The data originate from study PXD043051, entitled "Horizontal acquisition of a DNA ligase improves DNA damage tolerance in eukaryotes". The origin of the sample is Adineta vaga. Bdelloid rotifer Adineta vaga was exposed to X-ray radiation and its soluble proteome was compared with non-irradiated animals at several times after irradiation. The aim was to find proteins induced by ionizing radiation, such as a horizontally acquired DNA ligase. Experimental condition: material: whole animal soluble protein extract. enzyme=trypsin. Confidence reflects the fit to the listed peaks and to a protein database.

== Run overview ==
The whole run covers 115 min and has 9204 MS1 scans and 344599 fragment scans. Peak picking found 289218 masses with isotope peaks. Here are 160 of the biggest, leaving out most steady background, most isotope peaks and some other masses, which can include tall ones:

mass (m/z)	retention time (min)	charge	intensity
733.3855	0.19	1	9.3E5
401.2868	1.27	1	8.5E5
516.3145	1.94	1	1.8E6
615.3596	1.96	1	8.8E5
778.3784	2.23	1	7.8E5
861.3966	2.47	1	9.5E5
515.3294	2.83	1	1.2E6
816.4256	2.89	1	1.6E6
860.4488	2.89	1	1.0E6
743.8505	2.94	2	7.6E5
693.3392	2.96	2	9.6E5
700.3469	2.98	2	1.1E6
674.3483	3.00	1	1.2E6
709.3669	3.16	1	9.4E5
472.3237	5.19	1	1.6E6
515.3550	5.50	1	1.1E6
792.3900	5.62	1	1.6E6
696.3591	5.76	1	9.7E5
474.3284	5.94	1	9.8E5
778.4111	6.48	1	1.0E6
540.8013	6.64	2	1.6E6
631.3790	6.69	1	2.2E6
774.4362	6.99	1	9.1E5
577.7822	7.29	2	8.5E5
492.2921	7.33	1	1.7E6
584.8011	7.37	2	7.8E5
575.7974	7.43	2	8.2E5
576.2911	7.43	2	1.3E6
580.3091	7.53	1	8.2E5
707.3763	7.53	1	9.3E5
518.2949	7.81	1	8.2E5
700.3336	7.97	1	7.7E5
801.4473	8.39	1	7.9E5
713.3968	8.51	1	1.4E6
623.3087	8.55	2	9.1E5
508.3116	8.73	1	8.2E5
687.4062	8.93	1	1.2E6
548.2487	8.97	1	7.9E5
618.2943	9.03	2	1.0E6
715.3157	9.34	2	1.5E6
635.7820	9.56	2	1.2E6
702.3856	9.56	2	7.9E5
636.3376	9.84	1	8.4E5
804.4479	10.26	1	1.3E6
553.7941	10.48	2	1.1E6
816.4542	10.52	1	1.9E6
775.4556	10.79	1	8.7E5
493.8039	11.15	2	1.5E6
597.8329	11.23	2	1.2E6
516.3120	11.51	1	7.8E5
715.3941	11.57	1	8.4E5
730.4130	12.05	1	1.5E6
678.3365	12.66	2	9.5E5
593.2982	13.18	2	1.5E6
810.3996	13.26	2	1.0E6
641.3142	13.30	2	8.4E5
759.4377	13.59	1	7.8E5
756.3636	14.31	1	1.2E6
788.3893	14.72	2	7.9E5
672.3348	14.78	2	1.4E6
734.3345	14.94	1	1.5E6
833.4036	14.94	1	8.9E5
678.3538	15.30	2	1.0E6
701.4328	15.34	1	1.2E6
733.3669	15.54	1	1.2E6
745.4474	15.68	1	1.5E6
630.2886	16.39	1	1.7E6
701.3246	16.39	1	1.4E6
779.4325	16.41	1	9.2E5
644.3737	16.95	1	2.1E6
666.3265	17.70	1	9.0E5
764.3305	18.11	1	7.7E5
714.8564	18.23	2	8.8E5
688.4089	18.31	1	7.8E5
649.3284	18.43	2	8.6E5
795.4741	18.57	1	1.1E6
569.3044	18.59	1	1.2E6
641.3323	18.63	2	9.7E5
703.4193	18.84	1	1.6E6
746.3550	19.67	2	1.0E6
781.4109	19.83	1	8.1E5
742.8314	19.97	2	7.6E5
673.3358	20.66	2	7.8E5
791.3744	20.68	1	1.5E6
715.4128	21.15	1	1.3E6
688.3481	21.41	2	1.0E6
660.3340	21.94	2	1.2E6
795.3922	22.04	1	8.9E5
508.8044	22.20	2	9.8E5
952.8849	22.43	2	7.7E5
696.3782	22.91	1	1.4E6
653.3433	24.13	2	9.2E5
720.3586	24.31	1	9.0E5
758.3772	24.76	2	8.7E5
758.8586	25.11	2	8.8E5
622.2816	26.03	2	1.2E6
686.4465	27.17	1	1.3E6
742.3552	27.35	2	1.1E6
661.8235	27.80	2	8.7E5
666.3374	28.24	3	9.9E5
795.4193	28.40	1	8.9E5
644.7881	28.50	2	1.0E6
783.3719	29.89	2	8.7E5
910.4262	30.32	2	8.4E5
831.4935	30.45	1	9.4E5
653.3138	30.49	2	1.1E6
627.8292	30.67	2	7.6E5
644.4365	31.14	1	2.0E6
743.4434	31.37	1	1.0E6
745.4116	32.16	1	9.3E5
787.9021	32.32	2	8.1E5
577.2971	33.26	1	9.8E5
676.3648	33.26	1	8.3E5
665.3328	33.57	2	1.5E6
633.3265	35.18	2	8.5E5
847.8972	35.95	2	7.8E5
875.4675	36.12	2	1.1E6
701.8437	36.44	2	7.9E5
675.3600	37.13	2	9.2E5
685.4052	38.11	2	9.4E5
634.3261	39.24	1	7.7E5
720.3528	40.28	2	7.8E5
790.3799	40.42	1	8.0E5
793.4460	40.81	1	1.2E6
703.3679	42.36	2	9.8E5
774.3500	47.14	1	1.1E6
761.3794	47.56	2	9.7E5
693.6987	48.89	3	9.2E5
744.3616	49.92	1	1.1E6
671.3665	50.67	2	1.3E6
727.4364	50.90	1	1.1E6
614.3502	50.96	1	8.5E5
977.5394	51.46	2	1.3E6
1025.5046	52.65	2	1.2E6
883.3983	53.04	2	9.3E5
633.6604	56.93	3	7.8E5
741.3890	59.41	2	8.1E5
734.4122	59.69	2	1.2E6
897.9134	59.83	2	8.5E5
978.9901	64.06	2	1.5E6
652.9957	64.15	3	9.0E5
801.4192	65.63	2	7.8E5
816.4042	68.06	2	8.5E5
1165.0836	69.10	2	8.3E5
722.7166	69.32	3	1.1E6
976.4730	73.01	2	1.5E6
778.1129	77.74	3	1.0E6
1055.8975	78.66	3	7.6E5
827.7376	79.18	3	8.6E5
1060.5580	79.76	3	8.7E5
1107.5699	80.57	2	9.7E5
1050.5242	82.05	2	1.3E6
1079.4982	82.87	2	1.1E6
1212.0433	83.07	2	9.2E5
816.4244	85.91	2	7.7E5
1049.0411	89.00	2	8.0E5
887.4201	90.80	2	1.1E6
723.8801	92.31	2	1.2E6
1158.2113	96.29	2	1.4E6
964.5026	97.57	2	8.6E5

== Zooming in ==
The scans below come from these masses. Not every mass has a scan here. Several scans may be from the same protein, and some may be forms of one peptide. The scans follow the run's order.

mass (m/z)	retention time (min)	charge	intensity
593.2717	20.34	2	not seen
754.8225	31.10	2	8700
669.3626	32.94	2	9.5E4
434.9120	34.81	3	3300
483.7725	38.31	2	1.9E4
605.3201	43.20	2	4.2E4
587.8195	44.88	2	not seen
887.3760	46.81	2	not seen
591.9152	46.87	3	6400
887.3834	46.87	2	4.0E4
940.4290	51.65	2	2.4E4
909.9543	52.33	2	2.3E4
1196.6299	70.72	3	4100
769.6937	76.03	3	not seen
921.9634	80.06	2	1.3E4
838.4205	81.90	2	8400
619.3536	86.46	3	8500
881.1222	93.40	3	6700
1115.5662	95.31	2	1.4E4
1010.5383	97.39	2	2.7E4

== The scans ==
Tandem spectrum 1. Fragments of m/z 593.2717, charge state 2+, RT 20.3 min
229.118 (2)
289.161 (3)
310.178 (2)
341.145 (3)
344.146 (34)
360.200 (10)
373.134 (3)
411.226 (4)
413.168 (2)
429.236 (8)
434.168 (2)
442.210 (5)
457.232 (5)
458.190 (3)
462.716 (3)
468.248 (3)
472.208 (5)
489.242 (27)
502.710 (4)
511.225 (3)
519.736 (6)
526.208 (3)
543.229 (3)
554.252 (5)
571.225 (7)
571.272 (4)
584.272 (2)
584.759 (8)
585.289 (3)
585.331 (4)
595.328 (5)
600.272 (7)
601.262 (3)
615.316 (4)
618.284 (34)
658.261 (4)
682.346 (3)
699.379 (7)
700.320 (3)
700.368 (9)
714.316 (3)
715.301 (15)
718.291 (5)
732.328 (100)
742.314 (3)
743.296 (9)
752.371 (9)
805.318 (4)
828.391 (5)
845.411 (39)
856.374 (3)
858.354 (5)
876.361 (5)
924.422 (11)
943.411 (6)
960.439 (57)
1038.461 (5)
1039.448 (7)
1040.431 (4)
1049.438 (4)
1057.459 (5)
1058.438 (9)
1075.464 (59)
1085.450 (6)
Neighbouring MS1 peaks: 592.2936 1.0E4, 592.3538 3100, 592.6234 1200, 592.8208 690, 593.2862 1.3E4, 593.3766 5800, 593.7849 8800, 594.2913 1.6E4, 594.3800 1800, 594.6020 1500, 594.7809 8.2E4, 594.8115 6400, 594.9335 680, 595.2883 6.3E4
Suggested sequence: FNGDHFSAYK
Probability: 90%
From: Xaa-Pro dipeptidyl-peptidase-like domain-containing protein (JYZ213_LOCUS29775, A0A815AAG6, Adineta steineri)
Identified fragments:
310.178: y2
434.168: b4
462.716: y8 2+
468.248: y4
511.225: y9-NH3 2+
519.736: y9 2+
543.229: a5
571.225: b5
584.272: precursor-H2O 2+
584.759: precursor-NH3 2+
615.316: y5
718.291: b6
752.371: y6
805.318: b7
858.354: b8-H2O
876.361: b8
924.422: y8
1038.461: y9

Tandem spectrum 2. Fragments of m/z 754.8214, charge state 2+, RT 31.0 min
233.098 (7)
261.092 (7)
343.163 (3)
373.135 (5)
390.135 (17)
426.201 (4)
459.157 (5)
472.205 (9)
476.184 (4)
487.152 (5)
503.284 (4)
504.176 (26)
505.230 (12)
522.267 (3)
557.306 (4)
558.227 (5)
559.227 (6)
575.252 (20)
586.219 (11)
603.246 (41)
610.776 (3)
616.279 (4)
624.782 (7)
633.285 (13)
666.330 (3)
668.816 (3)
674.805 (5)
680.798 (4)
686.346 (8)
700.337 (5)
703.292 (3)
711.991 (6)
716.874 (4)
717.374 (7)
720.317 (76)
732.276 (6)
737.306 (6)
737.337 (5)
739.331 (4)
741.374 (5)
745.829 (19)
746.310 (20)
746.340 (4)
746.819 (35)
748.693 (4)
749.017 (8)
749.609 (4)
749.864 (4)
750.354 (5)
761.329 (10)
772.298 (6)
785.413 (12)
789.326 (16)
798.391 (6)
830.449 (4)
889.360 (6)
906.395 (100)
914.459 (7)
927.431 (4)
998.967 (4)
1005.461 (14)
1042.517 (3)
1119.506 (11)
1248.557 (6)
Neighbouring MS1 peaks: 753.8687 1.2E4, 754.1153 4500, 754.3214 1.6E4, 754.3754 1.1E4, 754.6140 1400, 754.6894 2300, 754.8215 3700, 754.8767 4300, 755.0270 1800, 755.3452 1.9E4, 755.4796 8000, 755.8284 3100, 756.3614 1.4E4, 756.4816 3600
Suggested sequence: MEENVWSQNEDK
Probability: 99%
From: NADP-dependent oxidoreductase domain-containing protein (EDS130_LOCUS9659, A0A815E1P9, Adineta ricciae)
Identified fragments:
233.098: a2
261.092: b2
343.163: internal-ENV
373.135: internal-EEN
390.135: b3
472.205: internal-EENV
476.184: a4
487.152: b4-NH3
504.176: b4
505.230: y4
575.252: a5
586.219: b5-NH3
603.246: b5
624.782: y10 2+
633.285: y5
680.798: y11-NH3 2+
703.292: y6-NH3
720.317: y6
745.829: precursor-H2O 2+
746.310: precursor-NH3 2+
761.329: a6
772.298: b6-NH3
789.326: b6
889.360: y7-NH3
906.395: y7
1005.461: y8
1119.506: y9
1248.557: y10

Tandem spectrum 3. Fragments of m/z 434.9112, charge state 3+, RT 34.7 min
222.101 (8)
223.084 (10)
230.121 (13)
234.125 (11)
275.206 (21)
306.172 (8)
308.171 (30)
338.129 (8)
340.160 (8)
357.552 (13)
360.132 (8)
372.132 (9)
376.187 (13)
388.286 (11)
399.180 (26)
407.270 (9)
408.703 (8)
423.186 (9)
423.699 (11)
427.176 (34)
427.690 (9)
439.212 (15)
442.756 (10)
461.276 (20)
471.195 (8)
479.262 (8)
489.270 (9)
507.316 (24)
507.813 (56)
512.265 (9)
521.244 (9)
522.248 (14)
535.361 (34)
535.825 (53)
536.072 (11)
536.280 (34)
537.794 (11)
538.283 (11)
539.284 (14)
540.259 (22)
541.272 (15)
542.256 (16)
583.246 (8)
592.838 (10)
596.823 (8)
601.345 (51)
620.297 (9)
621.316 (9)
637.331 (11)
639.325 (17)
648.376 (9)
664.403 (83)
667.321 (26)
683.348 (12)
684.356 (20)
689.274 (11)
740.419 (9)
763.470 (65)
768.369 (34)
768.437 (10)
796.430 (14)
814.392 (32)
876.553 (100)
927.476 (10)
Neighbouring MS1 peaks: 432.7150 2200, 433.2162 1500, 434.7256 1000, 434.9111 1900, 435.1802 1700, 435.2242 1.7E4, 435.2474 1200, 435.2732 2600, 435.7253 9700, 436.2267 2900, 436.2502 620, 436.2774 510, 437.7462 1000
Suggested sequence: TMGHIVEFLKK
Probability: 99%
From: Ubiquitin-like protein ATG12 (EDS130_LOCUS12864, A0A814DZS3, Adineta ricciae)
Identified fragments:
275.206: y2
308.171: internal-GHI
357.552: y9 3+
376.187: internal-VEF
388.286: y3
399.180: a4
427.176: b4
439.212: internal-MGHI
479.262: internal-HIVE
489.270: internal-IVEF
507.316: y8 2+
512.265: a5
522.248: b5-H2O
535.361: y4
535.825: y9 2+
540.259: b5
592.838: y10-NH3 2+
601.345: y10 2+
621.316: b6-H2O
639.325: b6
664.403: y5
763.470: y6
768.369: b7
876.553: y7

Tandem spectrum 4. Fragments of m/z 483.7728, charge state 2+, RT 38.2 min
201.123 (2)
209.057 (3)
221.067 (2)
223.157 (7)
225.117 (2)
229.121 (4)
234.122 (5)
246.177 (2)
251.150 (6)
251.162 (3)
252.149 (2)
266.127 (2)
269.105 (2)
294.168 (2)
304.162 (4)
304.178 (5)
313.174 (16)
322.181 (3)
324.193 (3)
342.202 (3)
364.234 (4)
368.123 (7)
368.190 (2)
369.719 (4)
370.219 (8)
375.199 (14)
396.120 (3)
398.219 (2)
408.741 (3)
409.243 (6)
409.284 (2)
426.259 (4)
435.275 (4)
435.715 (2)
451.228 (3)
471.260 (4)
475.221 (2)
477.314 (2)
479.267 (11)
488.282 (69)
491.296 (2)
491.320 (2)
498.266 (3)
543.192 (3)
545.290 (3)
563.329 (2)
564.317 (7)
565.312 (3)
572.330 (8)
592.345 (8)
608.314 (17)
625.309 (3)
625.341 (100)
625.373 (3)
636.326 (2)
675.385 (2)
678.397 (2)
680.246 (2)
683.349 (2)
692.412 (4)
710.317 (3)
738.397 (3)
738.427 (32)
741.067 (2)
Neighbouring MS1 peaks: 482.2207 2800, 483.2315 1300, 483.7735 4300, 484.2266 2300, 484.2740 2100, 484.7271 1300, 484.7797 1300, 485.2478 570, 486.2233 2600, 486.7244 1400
Suggested sequence: DLIHLAER
Probability: 99%
From: F-box domain-containing protein (BJG266_LOCUS4267, A0A814B5P0, Adineta steineri)
Identified fragments:
201.123: a2
223.157: internal-IH-CO
229.121: b2
251.150: internal-IH
304.162: y2
313.174: y5 2+
324.193: b3-H2O
342.202: b3
364.234: internal-LIH
369.719: y6 2+
375.199: y3
426.259: y7 2+
435.275: internal-IHLA
451.228: internal-HLAE
471.260: y4-NH3
479.267: b4
488.282: y4
592.345: b5
608.314: y5-NH3
625.341: y5
738.427: y6

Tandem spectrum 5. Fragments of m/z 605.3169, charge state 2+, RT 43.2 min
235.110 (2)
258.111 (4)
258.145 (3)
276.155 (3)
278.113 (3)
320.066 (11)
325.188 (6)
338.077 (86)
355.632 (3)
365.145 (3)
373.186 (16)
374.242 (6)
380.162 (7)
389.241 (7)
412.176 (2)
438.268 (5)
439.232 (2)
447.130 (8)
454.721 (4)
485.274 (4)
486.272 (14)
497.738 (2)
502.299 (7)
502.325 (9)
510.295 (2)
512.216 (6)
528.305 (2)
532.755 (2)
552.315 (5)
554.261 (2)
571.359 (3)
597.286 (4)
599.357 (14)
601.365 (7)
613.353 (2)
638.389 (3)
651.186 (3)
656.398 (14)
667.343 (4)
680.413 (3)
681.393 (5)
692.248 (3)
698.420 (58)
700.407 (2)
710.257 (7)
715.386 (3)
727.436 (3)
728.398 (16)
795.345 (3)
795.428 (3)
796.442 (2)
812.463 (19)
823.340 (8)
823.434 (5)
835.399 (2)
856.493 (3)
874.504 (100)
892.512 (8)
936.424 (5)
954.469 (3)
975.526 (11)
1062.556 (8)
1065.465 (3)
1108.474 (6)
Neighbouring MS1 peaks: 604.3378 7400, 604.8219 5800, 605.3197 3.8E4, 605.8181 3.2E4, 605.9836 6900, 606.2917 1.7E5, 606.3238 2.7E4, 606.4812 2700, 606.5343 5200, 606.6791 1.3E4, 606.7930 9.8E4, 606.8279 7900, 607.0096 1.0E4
Suggested sequence: FSYLFYKNK
Probability: 70%
From: Uncharacterized protein (BJG266_LOCUS3239, A0A814J4Y6, Adineta steineri), if the peptide is right
Identified fragments:
235.110: b2
380.162: b3-H2O
552.315: y4
795.428: y6-NH3
812.463: y6
975.526: y7
1062.556: y8

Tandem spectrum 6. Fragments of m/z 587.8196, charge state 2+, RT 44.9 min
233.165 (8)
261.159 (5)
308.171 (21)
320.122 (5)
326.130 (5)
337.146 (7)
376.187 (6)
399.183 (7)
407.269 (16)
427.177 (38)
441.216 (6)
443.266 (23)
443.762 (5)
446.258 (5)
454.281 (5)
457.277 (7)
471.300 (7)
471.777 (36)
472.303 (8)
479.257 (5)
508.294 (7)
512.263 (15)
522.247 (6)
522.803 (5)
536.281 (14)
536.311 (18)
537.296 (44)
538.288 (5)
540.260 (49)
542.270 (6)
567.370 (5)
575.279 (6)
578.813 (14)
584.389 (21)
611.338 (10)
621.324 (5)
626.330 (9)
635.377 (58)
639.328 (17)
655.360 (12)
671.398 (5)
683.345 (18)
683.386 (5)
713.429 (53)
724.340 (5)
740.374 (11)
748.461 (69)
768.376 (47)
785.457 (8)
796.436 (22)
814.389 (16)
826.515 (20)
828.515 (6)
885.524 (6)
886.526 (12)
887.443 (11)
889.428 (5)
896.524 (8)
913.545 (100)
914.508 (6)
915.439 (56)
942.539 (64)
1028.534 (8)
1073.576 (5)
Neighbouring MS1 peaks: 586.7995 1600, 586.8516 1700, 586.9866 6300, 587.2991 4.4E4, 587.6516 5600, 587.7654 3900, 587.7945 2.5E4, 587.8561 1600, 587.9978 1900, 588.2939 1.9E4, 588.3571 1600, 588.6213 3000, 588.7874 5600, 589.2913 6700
Compared with scan 3, this peptide measures about 128.09 Da lighter. The peaks in common include scan 3's b4, b5, b6 and b7. Moved by the same mass, divided by the ion's charge: scan 3's y4 to 407.269 (y3 here), y5 to 536.311 (y4 here), y6 to 635.377 (y5 here), y7 to 748.461 (y6 here), y8 2+ to 443.266 (y7 2+ here).
Suggested sequence: TMGHIVEFLK
Probability: 99%
From: Ubiquitin-like protein ATG12 (EDS130_LOCUS12864, A0A814DZS3, Adineta ricciae)
Identified fragments:
233.165: internal-FL-CO
261.159: internal-FL
308.171: internal-GHI
326.130: internal-MGH
376.187: internal-VEF
399.183: a4
407.269: y3
427.177: b4
443.266: y7 2+
471.777: y8 2+
512.263: a5
522.247: b5-H2O
536.311: y4
537.296: y9 2+
540.260: b5
578.813: precursor-H2O 2+
611.338: a6
621.324: b6-H2O
635.377: y5
639.328: b6
740.374: a7
748.461: y6
768.376: b7
885.524: y7
887.443: a8
915.439: b8
942.539: y8
1028.534: b9
1073.576: y9

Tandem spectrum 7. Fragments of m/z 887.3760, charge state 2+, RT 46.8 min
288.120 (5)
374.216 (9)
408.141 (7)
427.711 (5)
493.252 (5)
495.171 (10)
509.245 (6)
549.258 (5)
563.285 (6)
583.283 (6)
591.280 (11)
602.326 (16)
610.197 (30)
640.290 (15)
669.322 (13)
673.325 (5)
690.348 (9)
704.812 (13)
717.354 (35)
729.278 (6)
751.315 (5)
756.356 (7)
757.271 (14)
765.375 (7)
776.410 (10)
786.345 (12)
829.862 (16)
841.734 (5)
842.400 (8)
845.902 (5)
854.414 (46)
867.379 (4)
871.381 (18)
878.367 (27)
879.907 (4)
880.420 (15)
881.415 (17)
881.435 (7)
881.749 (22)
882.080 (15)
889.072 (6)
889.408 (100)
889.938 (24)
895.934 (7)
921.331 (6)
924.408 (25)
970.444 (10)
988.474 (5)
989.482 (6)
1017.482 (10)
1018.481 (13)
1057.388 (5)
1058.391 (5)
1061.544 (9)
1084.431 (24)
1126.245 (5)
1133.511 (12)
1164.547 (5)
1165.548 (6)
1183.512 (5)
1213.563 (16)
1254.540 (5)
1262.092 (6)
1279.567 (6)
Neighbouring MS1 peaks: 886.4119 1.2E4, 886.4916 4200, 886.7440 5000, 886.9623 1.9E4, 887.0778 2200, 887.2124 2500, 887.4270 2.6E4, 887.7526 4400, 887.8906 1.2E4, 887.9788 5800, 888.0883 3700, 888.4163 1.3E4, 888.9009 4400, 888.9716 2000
Suggested sequence: DSYEDFYHDEVAQR
Probability: 99%
From: F-box domain-containing protein (BJG266_LOCUS4267, A0A814B5P0, Adineta steineri)
Identified fragments:
374.216: y3
408.141: internal-YED
427.711: y7 2+
495.171: b4
509.245: y8 2+
602.326: y5
610.197: b5
640.290: y10 2+
704.812: y11 2+
717.354: y6
729.278: a6
757.271: b6
786.345: y12 2+
829.862: y13 2+
854.414: y7
878.367: precursor-H2O 2+
1017.482: y8
1057.388: b8
1058.391: b8 M+1
1164.547: y9
1165.548: y9 M+1
1279.567: y10

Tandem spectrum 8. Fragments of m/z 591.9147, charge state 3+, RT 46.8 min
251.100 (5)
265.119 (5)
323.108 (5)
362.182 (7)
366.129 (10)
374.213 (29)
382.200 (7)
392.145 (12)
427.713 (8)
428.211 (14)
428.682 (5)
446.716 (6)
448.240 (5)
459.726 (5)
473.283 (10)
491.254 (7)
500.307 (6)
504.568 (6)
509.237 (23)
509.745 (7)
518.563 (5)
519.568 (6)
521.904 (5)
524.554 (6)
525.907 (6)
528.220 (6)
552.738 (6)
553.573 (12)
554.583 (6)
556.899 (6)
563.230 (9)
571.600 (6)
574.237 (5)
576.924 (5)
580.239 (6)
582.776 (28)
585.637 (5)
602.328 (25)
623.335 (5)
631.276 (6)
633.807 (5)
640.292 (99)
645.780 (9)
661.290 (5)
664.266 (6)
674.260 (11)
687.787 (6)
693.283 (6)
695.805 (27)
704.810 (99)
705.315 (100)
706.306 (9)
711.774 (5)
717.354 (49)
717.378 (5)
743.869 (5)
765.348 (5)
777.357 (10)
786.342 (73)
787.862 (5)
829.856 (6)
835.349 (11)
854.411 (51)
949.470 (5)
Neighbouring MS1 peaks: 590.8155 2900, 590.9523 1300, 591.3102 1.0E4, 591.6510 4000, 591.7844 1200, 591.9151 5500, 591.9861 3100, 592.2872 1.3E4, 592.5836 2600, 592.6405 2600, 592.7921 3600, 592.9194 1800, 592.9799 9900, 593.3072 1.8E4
Same neutral mass as scan 7, in a different charge state and at about the same time. Shared peaks include that scan's y6, y7, y7 2+, y8 2+, y10 2+, y11 2+, y12 2+ and y13 2+.
Suggested sequence: DSYEDFYHDEVAQR
Probability: 99%
From: F-box domain-containing protein (BJG266_LOCUS4267, A0A814B5P0, Adineta steineri)
Identified fragments:
366.129: b3
374.213: y3
392.145: internal-EDF
427.713: y7 2+
428.211: internal-EVAQ
473.283: y4
509.237: y8 2+
553.573: y13 3+
582.776: y9 2+
602.328: y5
631.276: y10-H2O 2+
640.292: y10 2+
695.805: y11-H2O 2+
704.810: y11 2+
705.315: y11 2+ M+1
717.354: y6
786.342: y12 2+
829.856: y13 2+
854.411: y7

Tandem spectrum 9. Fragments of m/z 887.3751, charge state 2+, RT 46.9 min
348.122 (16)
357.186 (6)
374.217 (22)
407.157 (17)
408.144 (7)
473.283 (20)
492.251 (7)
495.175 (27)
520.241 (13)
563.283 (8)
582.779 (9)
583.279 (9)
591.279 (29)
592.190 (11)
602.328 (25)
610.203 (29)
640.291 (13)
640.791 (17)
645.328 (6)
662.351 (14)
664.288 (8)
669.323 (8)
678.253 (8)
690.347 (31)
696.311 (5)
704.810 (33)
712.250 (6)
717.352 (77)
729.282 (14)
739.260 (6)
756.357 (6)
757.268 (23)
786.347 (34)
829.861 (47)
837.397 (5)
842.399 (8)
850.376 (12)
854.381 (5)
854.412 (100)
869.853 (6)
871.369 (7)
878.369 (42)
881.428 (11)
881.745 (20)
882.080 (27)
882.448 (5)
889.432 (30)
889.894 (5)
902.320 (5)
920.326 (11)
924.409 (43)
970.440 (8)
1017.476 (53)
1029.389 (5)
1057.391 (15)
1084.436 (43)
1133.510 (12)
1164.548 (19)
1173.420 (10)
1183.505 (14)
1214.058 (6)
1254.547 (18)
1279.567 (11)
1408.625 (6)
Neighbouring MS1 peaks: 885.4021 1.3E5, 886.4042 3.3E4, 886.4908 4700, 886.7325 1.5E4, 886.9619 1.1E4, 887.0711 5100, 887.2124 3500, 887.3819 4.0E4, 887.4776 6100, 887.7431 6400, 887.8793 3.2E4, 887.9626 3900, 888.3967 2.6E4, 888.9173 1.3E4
Same precursor as scan 7 and at about the same time. Shared peaks include scan 7's y7, y8, y9, y10, y10 2+, y11 2+, y12 2+ and y13 2+.
Suggested sequence: DSYEDFYHDEVAQR
Probability: 99%
From: F-box domain-containing protein (BJG266_LOCUS4267, A0A814B5P0, Adineta steineri)
Identified fragments:
348.122: b3-H2O
357.186: y3-NH3
374.217: y3
408.144: internal-YED
473.283: y4
495.175: b4
582.779: y9 2+
583.279: y9 2+ M+1
592.190: b5-H2O
602.328: y5
610.203: b5
640.291: y10 2+
640.791: y10 2+ M+1
704.810: y11 2+
717.352: y6
739.260: b6-H2O
757.268: b6
786.347: y12 2+
829.861: y13 2+
837.397: y7-NH3
854.412: y7
878.369: precursor-H2O 2+
902.320: b7-H2O
920.326: b7
1017.476: y8
1057.391: b8
1164.548: y9
1279.567: y10
1408.625: y11

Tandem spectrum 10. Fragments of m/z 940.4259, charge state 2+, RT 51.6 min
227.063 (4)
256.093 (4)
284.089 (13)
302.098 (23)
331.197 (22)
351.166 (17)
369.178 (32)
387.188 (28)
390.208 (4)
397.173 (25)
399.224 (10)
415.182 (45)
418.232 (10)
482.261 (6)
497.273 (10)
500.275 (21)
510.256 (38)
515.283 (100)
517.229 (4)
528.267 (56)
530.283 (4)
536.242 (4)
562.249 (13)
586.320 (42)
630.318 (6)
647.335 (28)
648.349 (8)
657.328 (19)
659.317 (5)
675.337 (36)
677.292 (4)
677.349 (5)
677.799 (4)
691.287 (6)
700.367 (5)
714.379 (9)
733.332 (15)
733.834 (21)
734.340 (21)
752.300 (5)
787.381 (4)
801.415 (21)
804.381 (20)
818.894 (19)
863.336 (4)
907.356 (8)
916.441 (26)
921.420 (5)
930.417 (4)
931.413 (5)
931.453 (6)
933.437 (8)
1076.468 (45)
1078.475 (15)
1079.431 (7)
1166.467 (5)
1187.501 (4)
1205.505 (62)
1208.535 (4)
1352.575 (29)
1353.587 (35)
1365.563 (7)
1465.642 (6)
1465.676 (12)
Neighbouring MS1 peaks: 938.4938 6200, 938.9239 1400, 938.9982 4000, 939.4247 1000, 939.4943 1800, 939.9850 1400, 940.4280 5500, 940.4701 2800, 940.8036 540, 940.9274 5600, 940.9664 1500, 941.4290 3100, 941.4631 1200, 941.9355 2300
Suggested sequence: EDGILFEC(+57.02)DSQAPSPSK
Probability: 99%
From: F-box domain-containing protein (BJG266_LOCUS4267, A0A814B5P0, Adineta steineri)
Identified fragments:
227.063: b2-H2O
284.089: b3-H2O
302.098: b3
331.197: y3
369.178: internal-PSPS
387.188: a4
397.173: b4-H2O
399.224: internal-DGIL
415.182: b4
418.232: y4
497.273: y5-H2O
500.275: a5
510.256: b5-H2O
515.283: y5
528.267: b5
586.320: y6
647.335: a6
657.328: b6-H2O
675.337: b6
714.379: y7
733.332: y13 2+
733.834: y13 2+ M+1
734.340: y13 2+ M+2
801.415: y8
804.381: b7
916.441: y9
931.413: precursor-H2O 2+
1076.468: y10
1079.431: b9
1166.467: b10
1187.501: y11-H2O
1205.505: y11
1352.575: y12
1353.587: y12 M+1
1365.563: b12
1465.676: y13

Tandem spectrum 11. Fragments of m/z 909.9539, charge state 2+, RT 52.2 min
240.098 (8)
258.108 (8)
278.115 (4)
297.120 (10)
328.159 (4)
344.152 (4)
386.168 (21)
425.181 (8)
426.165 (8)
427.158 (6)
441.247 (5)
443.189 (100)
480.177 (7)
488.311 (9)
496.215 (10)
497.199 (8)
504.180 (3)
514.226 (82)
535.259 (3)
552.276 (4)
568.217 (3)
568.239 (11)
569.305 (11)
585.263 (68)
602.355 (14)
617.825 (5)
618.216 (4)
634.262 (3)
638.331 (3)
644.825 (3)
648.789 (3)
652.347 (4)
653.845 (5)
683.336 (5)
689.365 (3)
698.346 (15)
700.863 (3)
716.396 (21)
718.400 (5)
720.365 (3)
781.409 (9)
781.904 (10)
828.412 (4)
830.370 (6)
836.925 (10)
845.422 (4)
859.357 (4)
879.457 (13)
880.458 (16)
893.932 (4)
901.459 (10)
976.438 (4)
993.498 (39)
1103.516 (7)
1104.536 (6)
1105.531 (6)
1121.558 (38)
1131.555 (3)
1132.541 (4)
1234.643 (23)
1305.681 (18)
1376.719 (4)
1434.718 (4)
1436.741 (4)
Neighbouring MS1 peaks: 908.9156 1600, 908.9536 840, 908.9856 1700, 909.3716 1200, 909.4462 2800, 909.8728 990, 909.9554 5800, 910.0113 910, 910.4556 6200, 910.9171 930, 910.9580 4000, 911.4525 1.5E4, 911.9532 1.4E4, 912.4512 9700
Suggested sequence: (+42.01)-SQQGAALQNYNNELVK
Probability: 99%
From: Sjoegren syndrome nuclear autoantigen 1 (EDS130_LOCUS3325, A0A813QR82, Adineta ricciae)
Identified fragments:
240.098: b2-H2O
258.108: b2
278.115: internal-NY
328.159: internal-QGAA
386.168: b3
425.181: b4-H2O
426.165: b4-NH3
443.189: b4
488.311: y4
496.215: b5-H2O
497.199: b5-NH3
514.226: b5
552.276: y9-H2O 2+
568.239: b6-NH3
585.263: b6
602.355: y5
617.825: y10 2+
644.825: y11-NH3 2+
698.346: b7
716.396: y6
781.409: y14 2+
781.904: y14 2+ M+1
836.925: y15-NH3 2+
879.457: y7
993.498: y8
1103.516: b10
1104.536: y9-NH3
1105.531: y9-NH3 M+1
1121.558: y9
1234.643: y10
1305.681: y11
1376.719: y12

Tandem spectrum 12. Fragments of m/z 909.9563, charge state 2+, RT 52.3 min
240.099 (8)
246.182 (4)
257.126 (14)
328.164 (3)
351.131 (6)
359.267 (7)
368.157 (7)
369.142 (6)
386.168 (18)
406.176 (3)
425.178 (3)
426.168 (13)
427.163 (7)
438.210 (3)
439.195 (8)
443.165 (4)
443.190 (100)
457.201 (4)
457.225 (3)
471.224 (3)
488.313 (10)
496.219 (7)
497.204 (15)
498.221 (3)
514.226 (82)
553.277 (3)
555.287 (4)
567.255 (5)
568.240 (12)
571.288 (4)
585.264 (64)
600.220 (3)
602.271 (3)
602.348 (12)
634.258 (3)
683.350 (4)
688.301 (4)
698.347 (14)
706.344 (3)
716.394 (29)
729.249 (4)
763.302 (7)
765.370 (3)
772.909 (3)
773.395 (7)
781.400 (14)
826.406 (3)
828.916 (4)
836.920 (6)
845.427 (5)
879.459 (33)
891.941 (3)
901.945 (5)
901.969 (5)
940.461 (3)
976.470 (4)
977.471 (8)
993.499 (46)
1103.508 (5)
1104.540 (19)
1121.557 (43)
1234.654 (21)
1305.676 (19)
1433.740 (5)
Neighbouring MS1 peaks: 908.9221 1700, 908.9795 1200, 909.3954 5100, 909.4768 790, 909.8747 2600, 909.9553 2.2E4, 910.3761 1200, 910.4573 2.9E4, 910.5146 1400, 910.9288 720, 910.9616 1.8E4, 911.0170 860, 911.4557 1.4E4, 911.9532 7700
The same precursor as scan 11 and at about the same time. Recurring here: that scan's y5, y6, y7, y8, y9, y10, y11 and y14 2+.
Suggested sequence: (+42.01)-SQQGAALQNYNNELVK
Probability: 99%
From: Sjoegren syndrome nuclear autoantigen 1 (EDS130_LOCUS3325, A0A813QR82, Adineta ricciae)
Identified fragments:
240.099: b2-H2O
246.182: y2
257.126: internal-QQ
328.164: internal-QGAA
359.267: y3
368.157: b3-H2O
369.142: b3-NH3
386.168: b3
425.178: b4-H2O
426.168: b4-NH3
443.190: b4
488.313: y4
496.219: b5-H2O
497.204: b5-NH3
514.226: b5
567.255: b6-H2O
568.240: b6-NH3
585.264: b6
602.348: y5
698.347: b7
716.394: y6
781.400: y14 2+
826.406: b8
836.920: y15-NH3 2+
845.427: y15 2+
879.459: y7
940.461: b9
976.470: y8-NH3
993.499: y8
1103.508: b10
1104.540: y9-NH3
1121.557: y9
1234.654: y10
1305.676: y11
1433.740: y13

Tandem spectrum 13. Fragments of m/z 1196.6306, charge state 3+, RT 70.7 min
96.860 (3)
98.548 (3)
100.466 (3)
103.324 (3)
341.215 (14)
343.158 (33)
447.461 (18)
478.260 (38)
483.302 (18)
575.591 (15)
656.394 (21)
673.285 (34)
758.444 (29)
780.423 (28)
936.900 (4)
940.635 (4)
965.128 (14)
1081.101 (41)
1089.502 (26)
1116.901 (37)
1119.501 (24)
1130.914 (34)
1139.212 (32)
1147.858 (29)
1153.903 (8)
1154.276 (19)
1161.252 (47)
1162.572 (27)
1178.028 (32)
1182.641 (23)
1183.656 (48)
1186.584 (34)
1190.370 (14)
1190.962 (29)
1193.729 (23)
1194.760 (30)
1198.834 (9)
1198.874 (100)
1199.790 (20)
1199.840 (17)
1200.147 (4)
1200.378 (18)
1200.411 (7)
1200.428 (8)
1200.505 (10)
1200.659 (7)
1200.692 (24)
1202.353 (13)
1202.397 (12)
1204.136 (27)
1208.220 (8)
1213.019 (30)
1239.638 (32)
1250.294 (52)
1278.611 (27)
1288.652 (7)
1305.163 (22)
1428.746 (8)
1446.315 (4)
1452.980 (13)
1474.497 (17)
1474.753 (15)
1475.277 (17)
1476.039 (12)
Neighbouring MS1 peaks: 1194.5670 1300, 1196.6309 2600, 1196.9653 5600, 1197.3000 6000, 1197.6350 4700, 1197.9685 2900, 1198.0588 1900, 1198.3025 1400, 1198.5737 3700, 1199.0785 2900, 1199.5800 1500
Suggested sequence: no reliable match

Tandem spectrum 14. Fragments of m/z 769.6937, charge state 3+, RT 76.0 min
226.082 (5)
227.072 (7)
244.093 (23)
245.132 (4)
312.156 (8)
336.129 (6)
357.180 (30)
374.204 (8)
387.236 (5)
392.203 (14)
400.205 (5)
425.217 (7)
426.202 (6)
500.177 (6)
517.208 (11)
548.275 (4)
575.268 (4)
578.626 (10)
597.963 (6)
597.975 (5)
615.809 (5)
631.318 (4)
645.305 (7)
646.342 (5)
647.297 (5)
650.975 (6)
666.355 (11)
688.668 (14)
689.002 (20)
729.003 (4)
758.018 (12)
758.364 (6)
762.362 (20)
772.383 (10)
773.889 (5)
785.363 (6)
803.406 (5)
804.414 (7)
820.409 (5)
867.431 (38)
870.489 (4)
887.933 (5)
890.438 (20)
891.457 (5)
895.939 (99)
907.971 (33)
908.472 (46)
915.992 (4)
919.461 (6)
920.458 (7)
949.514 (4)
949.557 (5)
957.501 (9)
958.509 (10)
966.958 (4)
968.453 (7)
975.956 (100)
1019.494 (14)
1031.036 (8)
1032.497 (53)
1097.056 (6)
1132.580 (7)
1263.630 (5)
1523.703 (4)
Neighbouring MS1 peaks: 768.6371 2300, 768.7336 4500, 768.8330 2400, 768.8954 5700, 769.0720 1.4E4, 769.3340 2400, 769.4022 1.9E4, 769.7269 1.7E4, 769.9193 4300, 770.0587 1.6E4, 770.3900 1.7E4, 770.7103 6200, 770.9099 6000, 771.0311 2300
Suggested sequence: DQLC(+57.02)GPLFDELESHQIYSR
Probability: 75%
Identified fragments:
226.082: b2-H2O
244.093: b2
357.180: b3
425.217: y3
500.177: b4-NH3
517.208: b4
631.318: y10 2+
650.975: y16 3+
666.355: y5
688.668: y17 3+
689.002: y17 3+ M+1
762.362: y12 2+
803.406: y6
867.431: y14 2+
890.438: y7
895.939: y15 2+
966.958: y16-H2O 2+
975.956: y16 2+
1019.494: y8
1032.497: y17 2+
1132.580: y9
1523.703: y12

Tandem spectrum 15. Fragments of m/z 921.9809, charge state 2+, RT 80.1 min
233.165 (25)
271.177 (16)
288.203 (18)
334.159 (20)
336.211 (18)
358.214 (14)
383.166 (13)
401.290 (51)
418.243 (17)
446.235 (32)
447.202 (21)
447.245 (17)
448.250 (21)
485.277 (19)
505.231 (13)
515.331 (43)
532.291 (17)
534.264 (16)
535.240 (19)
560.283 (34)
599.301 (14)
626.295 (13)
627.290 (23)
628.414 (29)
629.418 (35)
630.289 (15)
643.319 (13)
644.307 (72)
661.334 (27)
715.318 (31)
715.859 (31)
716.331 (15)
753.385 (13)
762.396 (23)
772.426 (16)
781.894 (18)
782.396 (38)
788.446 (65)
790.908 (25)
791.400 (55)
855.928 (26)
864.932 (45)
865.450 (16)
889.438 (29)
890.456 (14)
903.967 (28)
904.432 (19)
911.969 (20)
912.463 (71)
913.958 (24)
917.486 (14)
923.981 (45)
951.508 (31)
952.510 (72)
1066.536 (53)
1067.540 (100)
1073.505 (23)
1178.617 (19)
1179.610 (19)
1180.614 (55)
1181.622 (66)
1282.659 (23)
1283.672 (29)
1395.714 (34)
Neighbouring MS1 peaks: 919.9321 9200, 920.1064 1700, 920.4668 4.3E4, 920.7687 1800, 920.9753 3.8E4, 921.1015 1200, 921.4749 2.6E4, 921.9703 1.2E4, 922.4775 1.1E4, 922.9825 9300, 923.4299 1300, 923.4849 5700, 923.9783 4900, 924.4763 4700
Suggested sequence: IFGQDTLDYC(+57.02)LNLIR selected as M+2
Probability: 90%
From: a variant or close relative of F-box domain-containing protein (BJG266_LOCUS4267, A0A814B5P0, Adineta steineri)
Identified fragments:
233.165: a2
271.177: y2-NH3
288.203: y2
401.290: y3
418.243: a4
446.235: b4
515.331: y4
628.414: y5
629.418: y5 M+1
644.307: b6-H2O
781.894: y13-H2O 2+
782.396: y13-H2O 2+ M+1
788.446: y6
911.969: precursor-H2O 2+
912.463: precursor-NH3 2+
951.508: y7
952.510: y7 M+1
1066.536: y8
1067.540: y8 M+1
1179.610: y9
1180.614: y9 M+1
1181.622: y9 M+2

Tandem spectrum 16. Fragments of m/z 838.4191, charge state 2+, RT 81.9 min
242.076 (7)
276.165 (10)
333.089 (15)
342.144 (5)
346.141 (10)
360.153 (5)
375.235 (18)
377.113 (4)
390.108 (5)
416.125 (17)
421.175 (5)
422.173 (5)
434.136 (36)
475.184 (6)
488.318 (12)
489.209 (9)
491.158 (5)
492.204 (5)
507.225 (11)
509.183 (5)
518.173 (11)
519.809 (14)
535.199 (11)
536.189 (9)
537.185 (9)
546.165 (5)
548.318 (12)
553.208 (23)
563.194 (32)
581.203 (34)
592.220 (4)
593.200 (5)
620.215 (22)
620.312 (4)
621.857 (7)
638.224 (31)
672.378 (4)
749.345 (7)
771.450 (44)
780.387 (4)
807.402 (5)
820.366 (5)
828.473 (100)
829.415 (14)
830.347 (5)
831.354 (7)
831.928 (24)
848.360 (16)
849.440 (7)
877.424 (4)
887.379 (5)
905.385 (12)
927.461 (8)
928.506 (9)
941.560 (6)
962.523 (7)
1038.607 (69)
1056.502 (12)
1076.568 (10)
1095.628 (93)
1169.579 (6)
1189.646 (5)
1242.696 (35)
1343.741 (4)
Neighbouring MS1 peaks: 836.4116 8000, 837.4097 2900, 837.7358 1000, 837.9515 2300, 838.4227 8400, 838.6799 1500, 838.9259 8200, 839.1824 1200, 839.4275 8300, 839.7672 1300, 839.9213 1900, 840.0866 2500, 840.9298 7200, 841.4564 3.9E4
Suggested sequence: no peptide assigned

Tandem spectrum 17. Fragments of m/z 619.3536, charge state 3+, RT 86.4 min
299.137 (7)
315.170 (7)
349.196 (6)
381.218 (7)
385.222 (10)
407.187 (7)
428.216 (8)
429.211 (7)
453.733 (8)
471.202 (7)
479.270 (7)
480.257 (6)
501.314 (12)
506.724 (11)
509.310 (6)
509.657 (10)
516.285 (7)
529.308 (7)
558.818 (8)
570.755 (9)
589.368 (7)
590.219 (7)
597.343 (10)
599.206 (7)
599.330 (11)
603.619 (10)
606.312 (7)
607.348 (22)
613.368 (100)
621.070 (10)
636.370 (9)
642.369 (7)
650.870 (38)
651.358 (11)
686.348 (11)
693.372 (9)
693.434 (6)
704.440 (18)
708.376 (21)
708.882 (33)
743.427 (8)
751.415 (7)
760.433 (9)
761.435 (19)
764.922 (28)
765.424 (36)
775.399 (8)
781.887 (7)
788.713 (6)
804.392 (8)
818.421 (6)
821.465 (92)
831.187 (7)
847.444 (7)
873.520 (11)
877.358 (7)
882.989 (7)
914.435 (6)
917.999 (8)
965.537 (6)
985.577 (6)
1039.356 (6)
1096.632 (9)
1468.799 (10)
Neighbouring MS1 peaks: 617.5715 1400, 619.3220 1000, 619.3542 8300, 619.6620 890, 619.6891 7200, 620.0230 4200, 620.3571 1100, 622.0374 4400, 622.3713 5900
Suggested sequence: unknown

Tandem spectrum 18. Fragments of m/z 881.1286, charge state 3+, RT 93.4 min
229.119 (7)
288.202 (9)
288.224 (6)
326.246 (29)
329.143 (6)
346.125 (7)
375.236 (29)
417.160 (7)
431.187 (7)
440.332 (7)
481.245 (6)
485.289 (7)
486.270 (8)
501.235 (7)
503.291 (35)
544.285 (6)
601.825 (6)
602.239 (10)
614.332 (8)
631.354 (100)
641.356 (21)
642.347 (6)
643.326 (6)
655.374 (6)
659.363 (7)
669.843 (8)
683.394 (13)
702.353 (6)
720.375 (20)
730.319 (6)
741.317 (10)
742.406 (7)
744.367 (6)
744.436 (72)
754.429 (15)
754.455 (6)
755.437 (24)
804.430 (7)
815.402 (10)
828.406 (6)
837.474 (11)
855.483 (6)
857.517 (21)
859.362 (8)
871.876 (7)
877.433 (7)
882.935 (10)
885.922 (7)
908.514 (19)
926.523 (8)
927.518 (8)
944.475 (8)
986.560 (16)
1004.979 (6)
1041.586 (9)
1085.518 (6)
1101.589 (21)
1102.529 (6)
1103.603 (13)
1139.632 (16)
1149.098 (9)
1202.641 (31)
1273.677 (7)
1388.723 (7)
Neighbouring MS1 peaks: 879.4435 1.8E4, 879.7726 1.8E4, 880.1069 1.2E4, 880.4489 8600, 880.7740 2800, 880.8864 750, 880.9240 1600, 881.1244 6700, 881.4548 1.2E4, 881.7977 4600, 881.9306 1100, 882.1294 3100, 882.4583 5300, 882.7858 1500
Suggested sequence: ILVIDEATANVDNATDELIQKSIR
Probability: 90%
From: a variant or close relative of Uncharacterized protein (EDS130_LOCUS8711, A0A813Y0T3, Adineta ricciae)
Identified fragments:
288.202: y2
326.246: b3
329.143: internal-NVD
346.125: internal-TDE
375.236: y3
417.160: internal-DEAT
485.289: y8-NH3 2+
683.394: b6
754.429: b7
837.474: b8-H2O
855.483: b8
908.514: b9-H2O
926.523: b9
944.475: y17 2+
1139.632: b11

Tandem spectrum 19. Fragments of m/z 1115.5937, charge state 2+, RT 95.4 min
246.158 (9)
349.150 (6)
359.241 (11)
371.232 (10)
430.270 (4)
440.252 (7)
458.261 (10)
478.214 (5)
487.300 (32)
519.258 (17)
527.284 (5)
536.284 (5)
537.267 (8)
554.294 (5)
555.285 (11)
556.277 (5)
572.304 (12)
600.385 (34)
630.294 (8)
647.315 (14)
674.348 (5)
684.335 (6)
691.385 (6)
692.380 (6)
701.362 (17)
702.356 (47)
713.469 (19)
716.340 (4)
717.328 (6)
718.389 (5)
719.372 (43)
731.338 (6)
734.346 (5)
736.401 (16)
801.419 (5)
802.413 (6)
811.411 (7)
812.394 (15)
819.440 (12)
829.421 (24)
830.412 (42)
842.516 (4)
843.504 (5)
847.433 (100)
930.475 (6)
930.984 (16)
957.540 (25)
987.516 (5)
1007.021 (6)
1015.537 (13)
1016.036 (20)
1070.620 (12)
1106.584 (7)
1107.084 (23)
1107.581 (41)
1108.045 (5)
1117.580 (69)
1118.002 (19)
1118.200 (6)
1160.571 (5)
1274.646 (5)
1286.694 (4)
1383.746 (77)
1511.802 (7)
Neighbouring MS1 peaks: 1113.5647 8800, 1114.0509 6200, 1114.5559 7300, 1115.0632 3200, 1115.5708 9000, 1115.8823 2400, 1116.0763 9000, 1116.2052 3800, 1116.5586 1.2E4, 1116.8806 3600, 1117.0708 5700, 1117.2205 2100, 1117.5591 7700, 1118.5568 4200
Suggested sequence: SIGLSNFKPSEIDEILQIAR
Probability: 90%
From: NADP-dependent oxidoreductase domain-containing protein (EDS130_LOCUS9659, A0A815E1P9, Adineta ricciae)
Identified fragments:
246.158: y2
349.150: internal-SNF
359.241: y3
371.232: b4
430.270: a5
440.252: b5-H2O
458.261: b5
487.300: y4
554.294: b6-H2O
555.285: b6-NH3
572.304: b6
600.385: y5
692.380: y12 2+
701.362: b7-H2O
702.356: b7-NH3
713.469: y6
719.372: b7
842.516: y7
957.540: y8
1070.620: y9
1107.084: precursor-NH3 2+
1107.581: precursor-NH3 2+ M+1
1286.694: y11
1383.746: y12

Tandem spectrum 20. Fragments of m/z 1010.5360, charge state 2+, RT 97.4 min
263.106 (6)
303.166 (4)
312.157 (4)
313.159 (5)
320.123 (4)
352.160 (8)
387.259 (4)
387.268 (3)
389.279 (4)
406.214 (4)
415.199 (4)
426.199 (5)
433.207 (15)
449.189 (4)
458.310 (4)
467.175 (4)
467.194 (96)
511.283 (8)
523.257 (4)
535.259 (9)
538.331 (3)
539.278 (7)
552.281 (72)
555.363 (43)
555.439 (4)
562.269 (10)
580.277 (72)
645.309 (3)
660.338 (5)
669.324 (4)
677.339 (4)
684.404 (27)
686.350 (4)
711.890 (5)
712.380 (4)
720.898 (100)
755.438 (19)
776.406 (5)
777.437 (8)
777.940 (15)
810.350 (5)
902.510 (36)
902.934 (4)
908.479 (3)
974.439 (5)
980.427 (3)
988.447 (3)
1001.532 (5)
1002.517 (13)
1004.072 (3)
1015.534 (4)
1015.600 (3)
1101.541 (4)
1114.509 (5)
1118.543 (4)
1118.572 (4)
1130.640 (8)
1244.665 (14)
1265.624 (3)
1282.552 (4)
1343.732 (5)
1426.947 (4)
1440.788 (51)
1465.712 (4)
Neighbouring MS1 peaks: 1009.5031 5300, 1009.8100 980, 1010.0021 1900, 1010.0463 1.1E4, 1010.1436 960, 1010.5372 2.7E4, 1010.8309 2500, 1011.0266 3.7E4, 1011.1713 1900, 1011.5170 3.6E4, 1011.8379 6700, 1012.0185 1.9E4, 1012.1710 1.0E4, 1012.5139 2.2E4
Suggested sequence: not identified

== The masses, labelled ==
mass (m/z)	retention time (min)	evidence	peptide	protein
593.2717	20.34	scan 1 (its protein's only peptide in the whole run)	FNGDHFSAYK	Xaa-Pro dipeptidyl-peptidase-like domain-containing protein (A0A815AAG6) (rests on one peptide)
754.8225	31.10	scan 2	MEENVWSQNEDK	NADP-dependent oxidoreductase domain-containing protein (A0A815E1P9)
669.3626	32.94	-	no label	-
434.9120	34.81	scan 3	TMGHIVEFLKK	Ubiquitin-like protein ATG12 (A0A814DZS3)
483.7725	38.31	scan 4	DLIHLAER	F-box domain-containing protein (A0A814B5P0)
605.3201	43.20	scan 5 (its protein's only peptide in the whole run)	FSYLFYKNK (uncertain)	Uncharacterized protein (A0A814J4Y6), if the peptide is right (rests on one peptide)
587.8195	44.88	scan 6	TMGHIVEFLK	Ubiquitin-like protein ATG12 (A0A814DZS3)
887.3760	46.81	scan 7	DSYEDFYHDEVAQR	F-box domain-containing protein (A0A814B5P0)
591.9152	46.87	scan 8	DSYEDFYHDEVAQR	F-box domain-containing protein (A0A814B5P0)
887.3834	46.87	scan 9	DSYEDFYHDEVAQR	F-box domain-containing protein (A0A814B5P0)
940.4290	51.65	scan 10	EDGILFEC(+57.02)DSQAPSPSK	F-box domain-containing protein (A0A814B5P0)
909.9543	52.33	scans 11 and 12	(+42.01)-SQQGAALQNYNNELVK	Sjoegren syndrome nuclear autoantigen 1 (A0A813QR82)
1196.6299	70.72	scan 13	no label	-
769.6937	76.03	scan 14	DQLC(+57.02)GPLFDELESHQIYSR (uncertain)	-
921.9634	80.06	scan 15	IFGQDTLDYC(+57.02)LNLIR selected as M+2	a variant or close relative of F-box domain-containing protein (A0A814B5P0)
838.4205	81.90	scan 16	no label	-
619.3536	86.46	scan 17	no label	-
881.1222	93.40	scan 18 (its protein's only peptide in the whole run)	ILVIDEATANVDNATDELIQKSIR	a variant or close relative of Uncharacterized protein (A0A813Y0T3) (rests on one peptide)
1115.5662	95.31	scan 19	SIGLSNFKPSEIDEILQIAR	NADP-dependent oxidoreductase domain-containing protein (A0A815E1P9)
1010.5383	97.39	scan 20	no label	-

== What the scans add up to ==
- Scans 2 and 19: 2 peptides of NADP-dependent oxidoreductase domain-containing protein (EDS130_LOCUS9659, A0A815E1P9, Adineta ricciae). These scans cover residues 147-158 and 187-206 of its 345 residues.
- Scans 3 and 6: 2 peptides of Ubiquitin-like protein ATG12 (EDS130_LOCUS12864, A0A814DZS3, Adineta ricciae). These scans cover residues 68-78 of its 130 residues.
- Scans 4, 7, 8, 9, 10 and 15: 4 peptides of F-box domain-containing protein (BJG266_LOCUS4267, A0A814B5P0, Adineta steineri) or of its close relatives.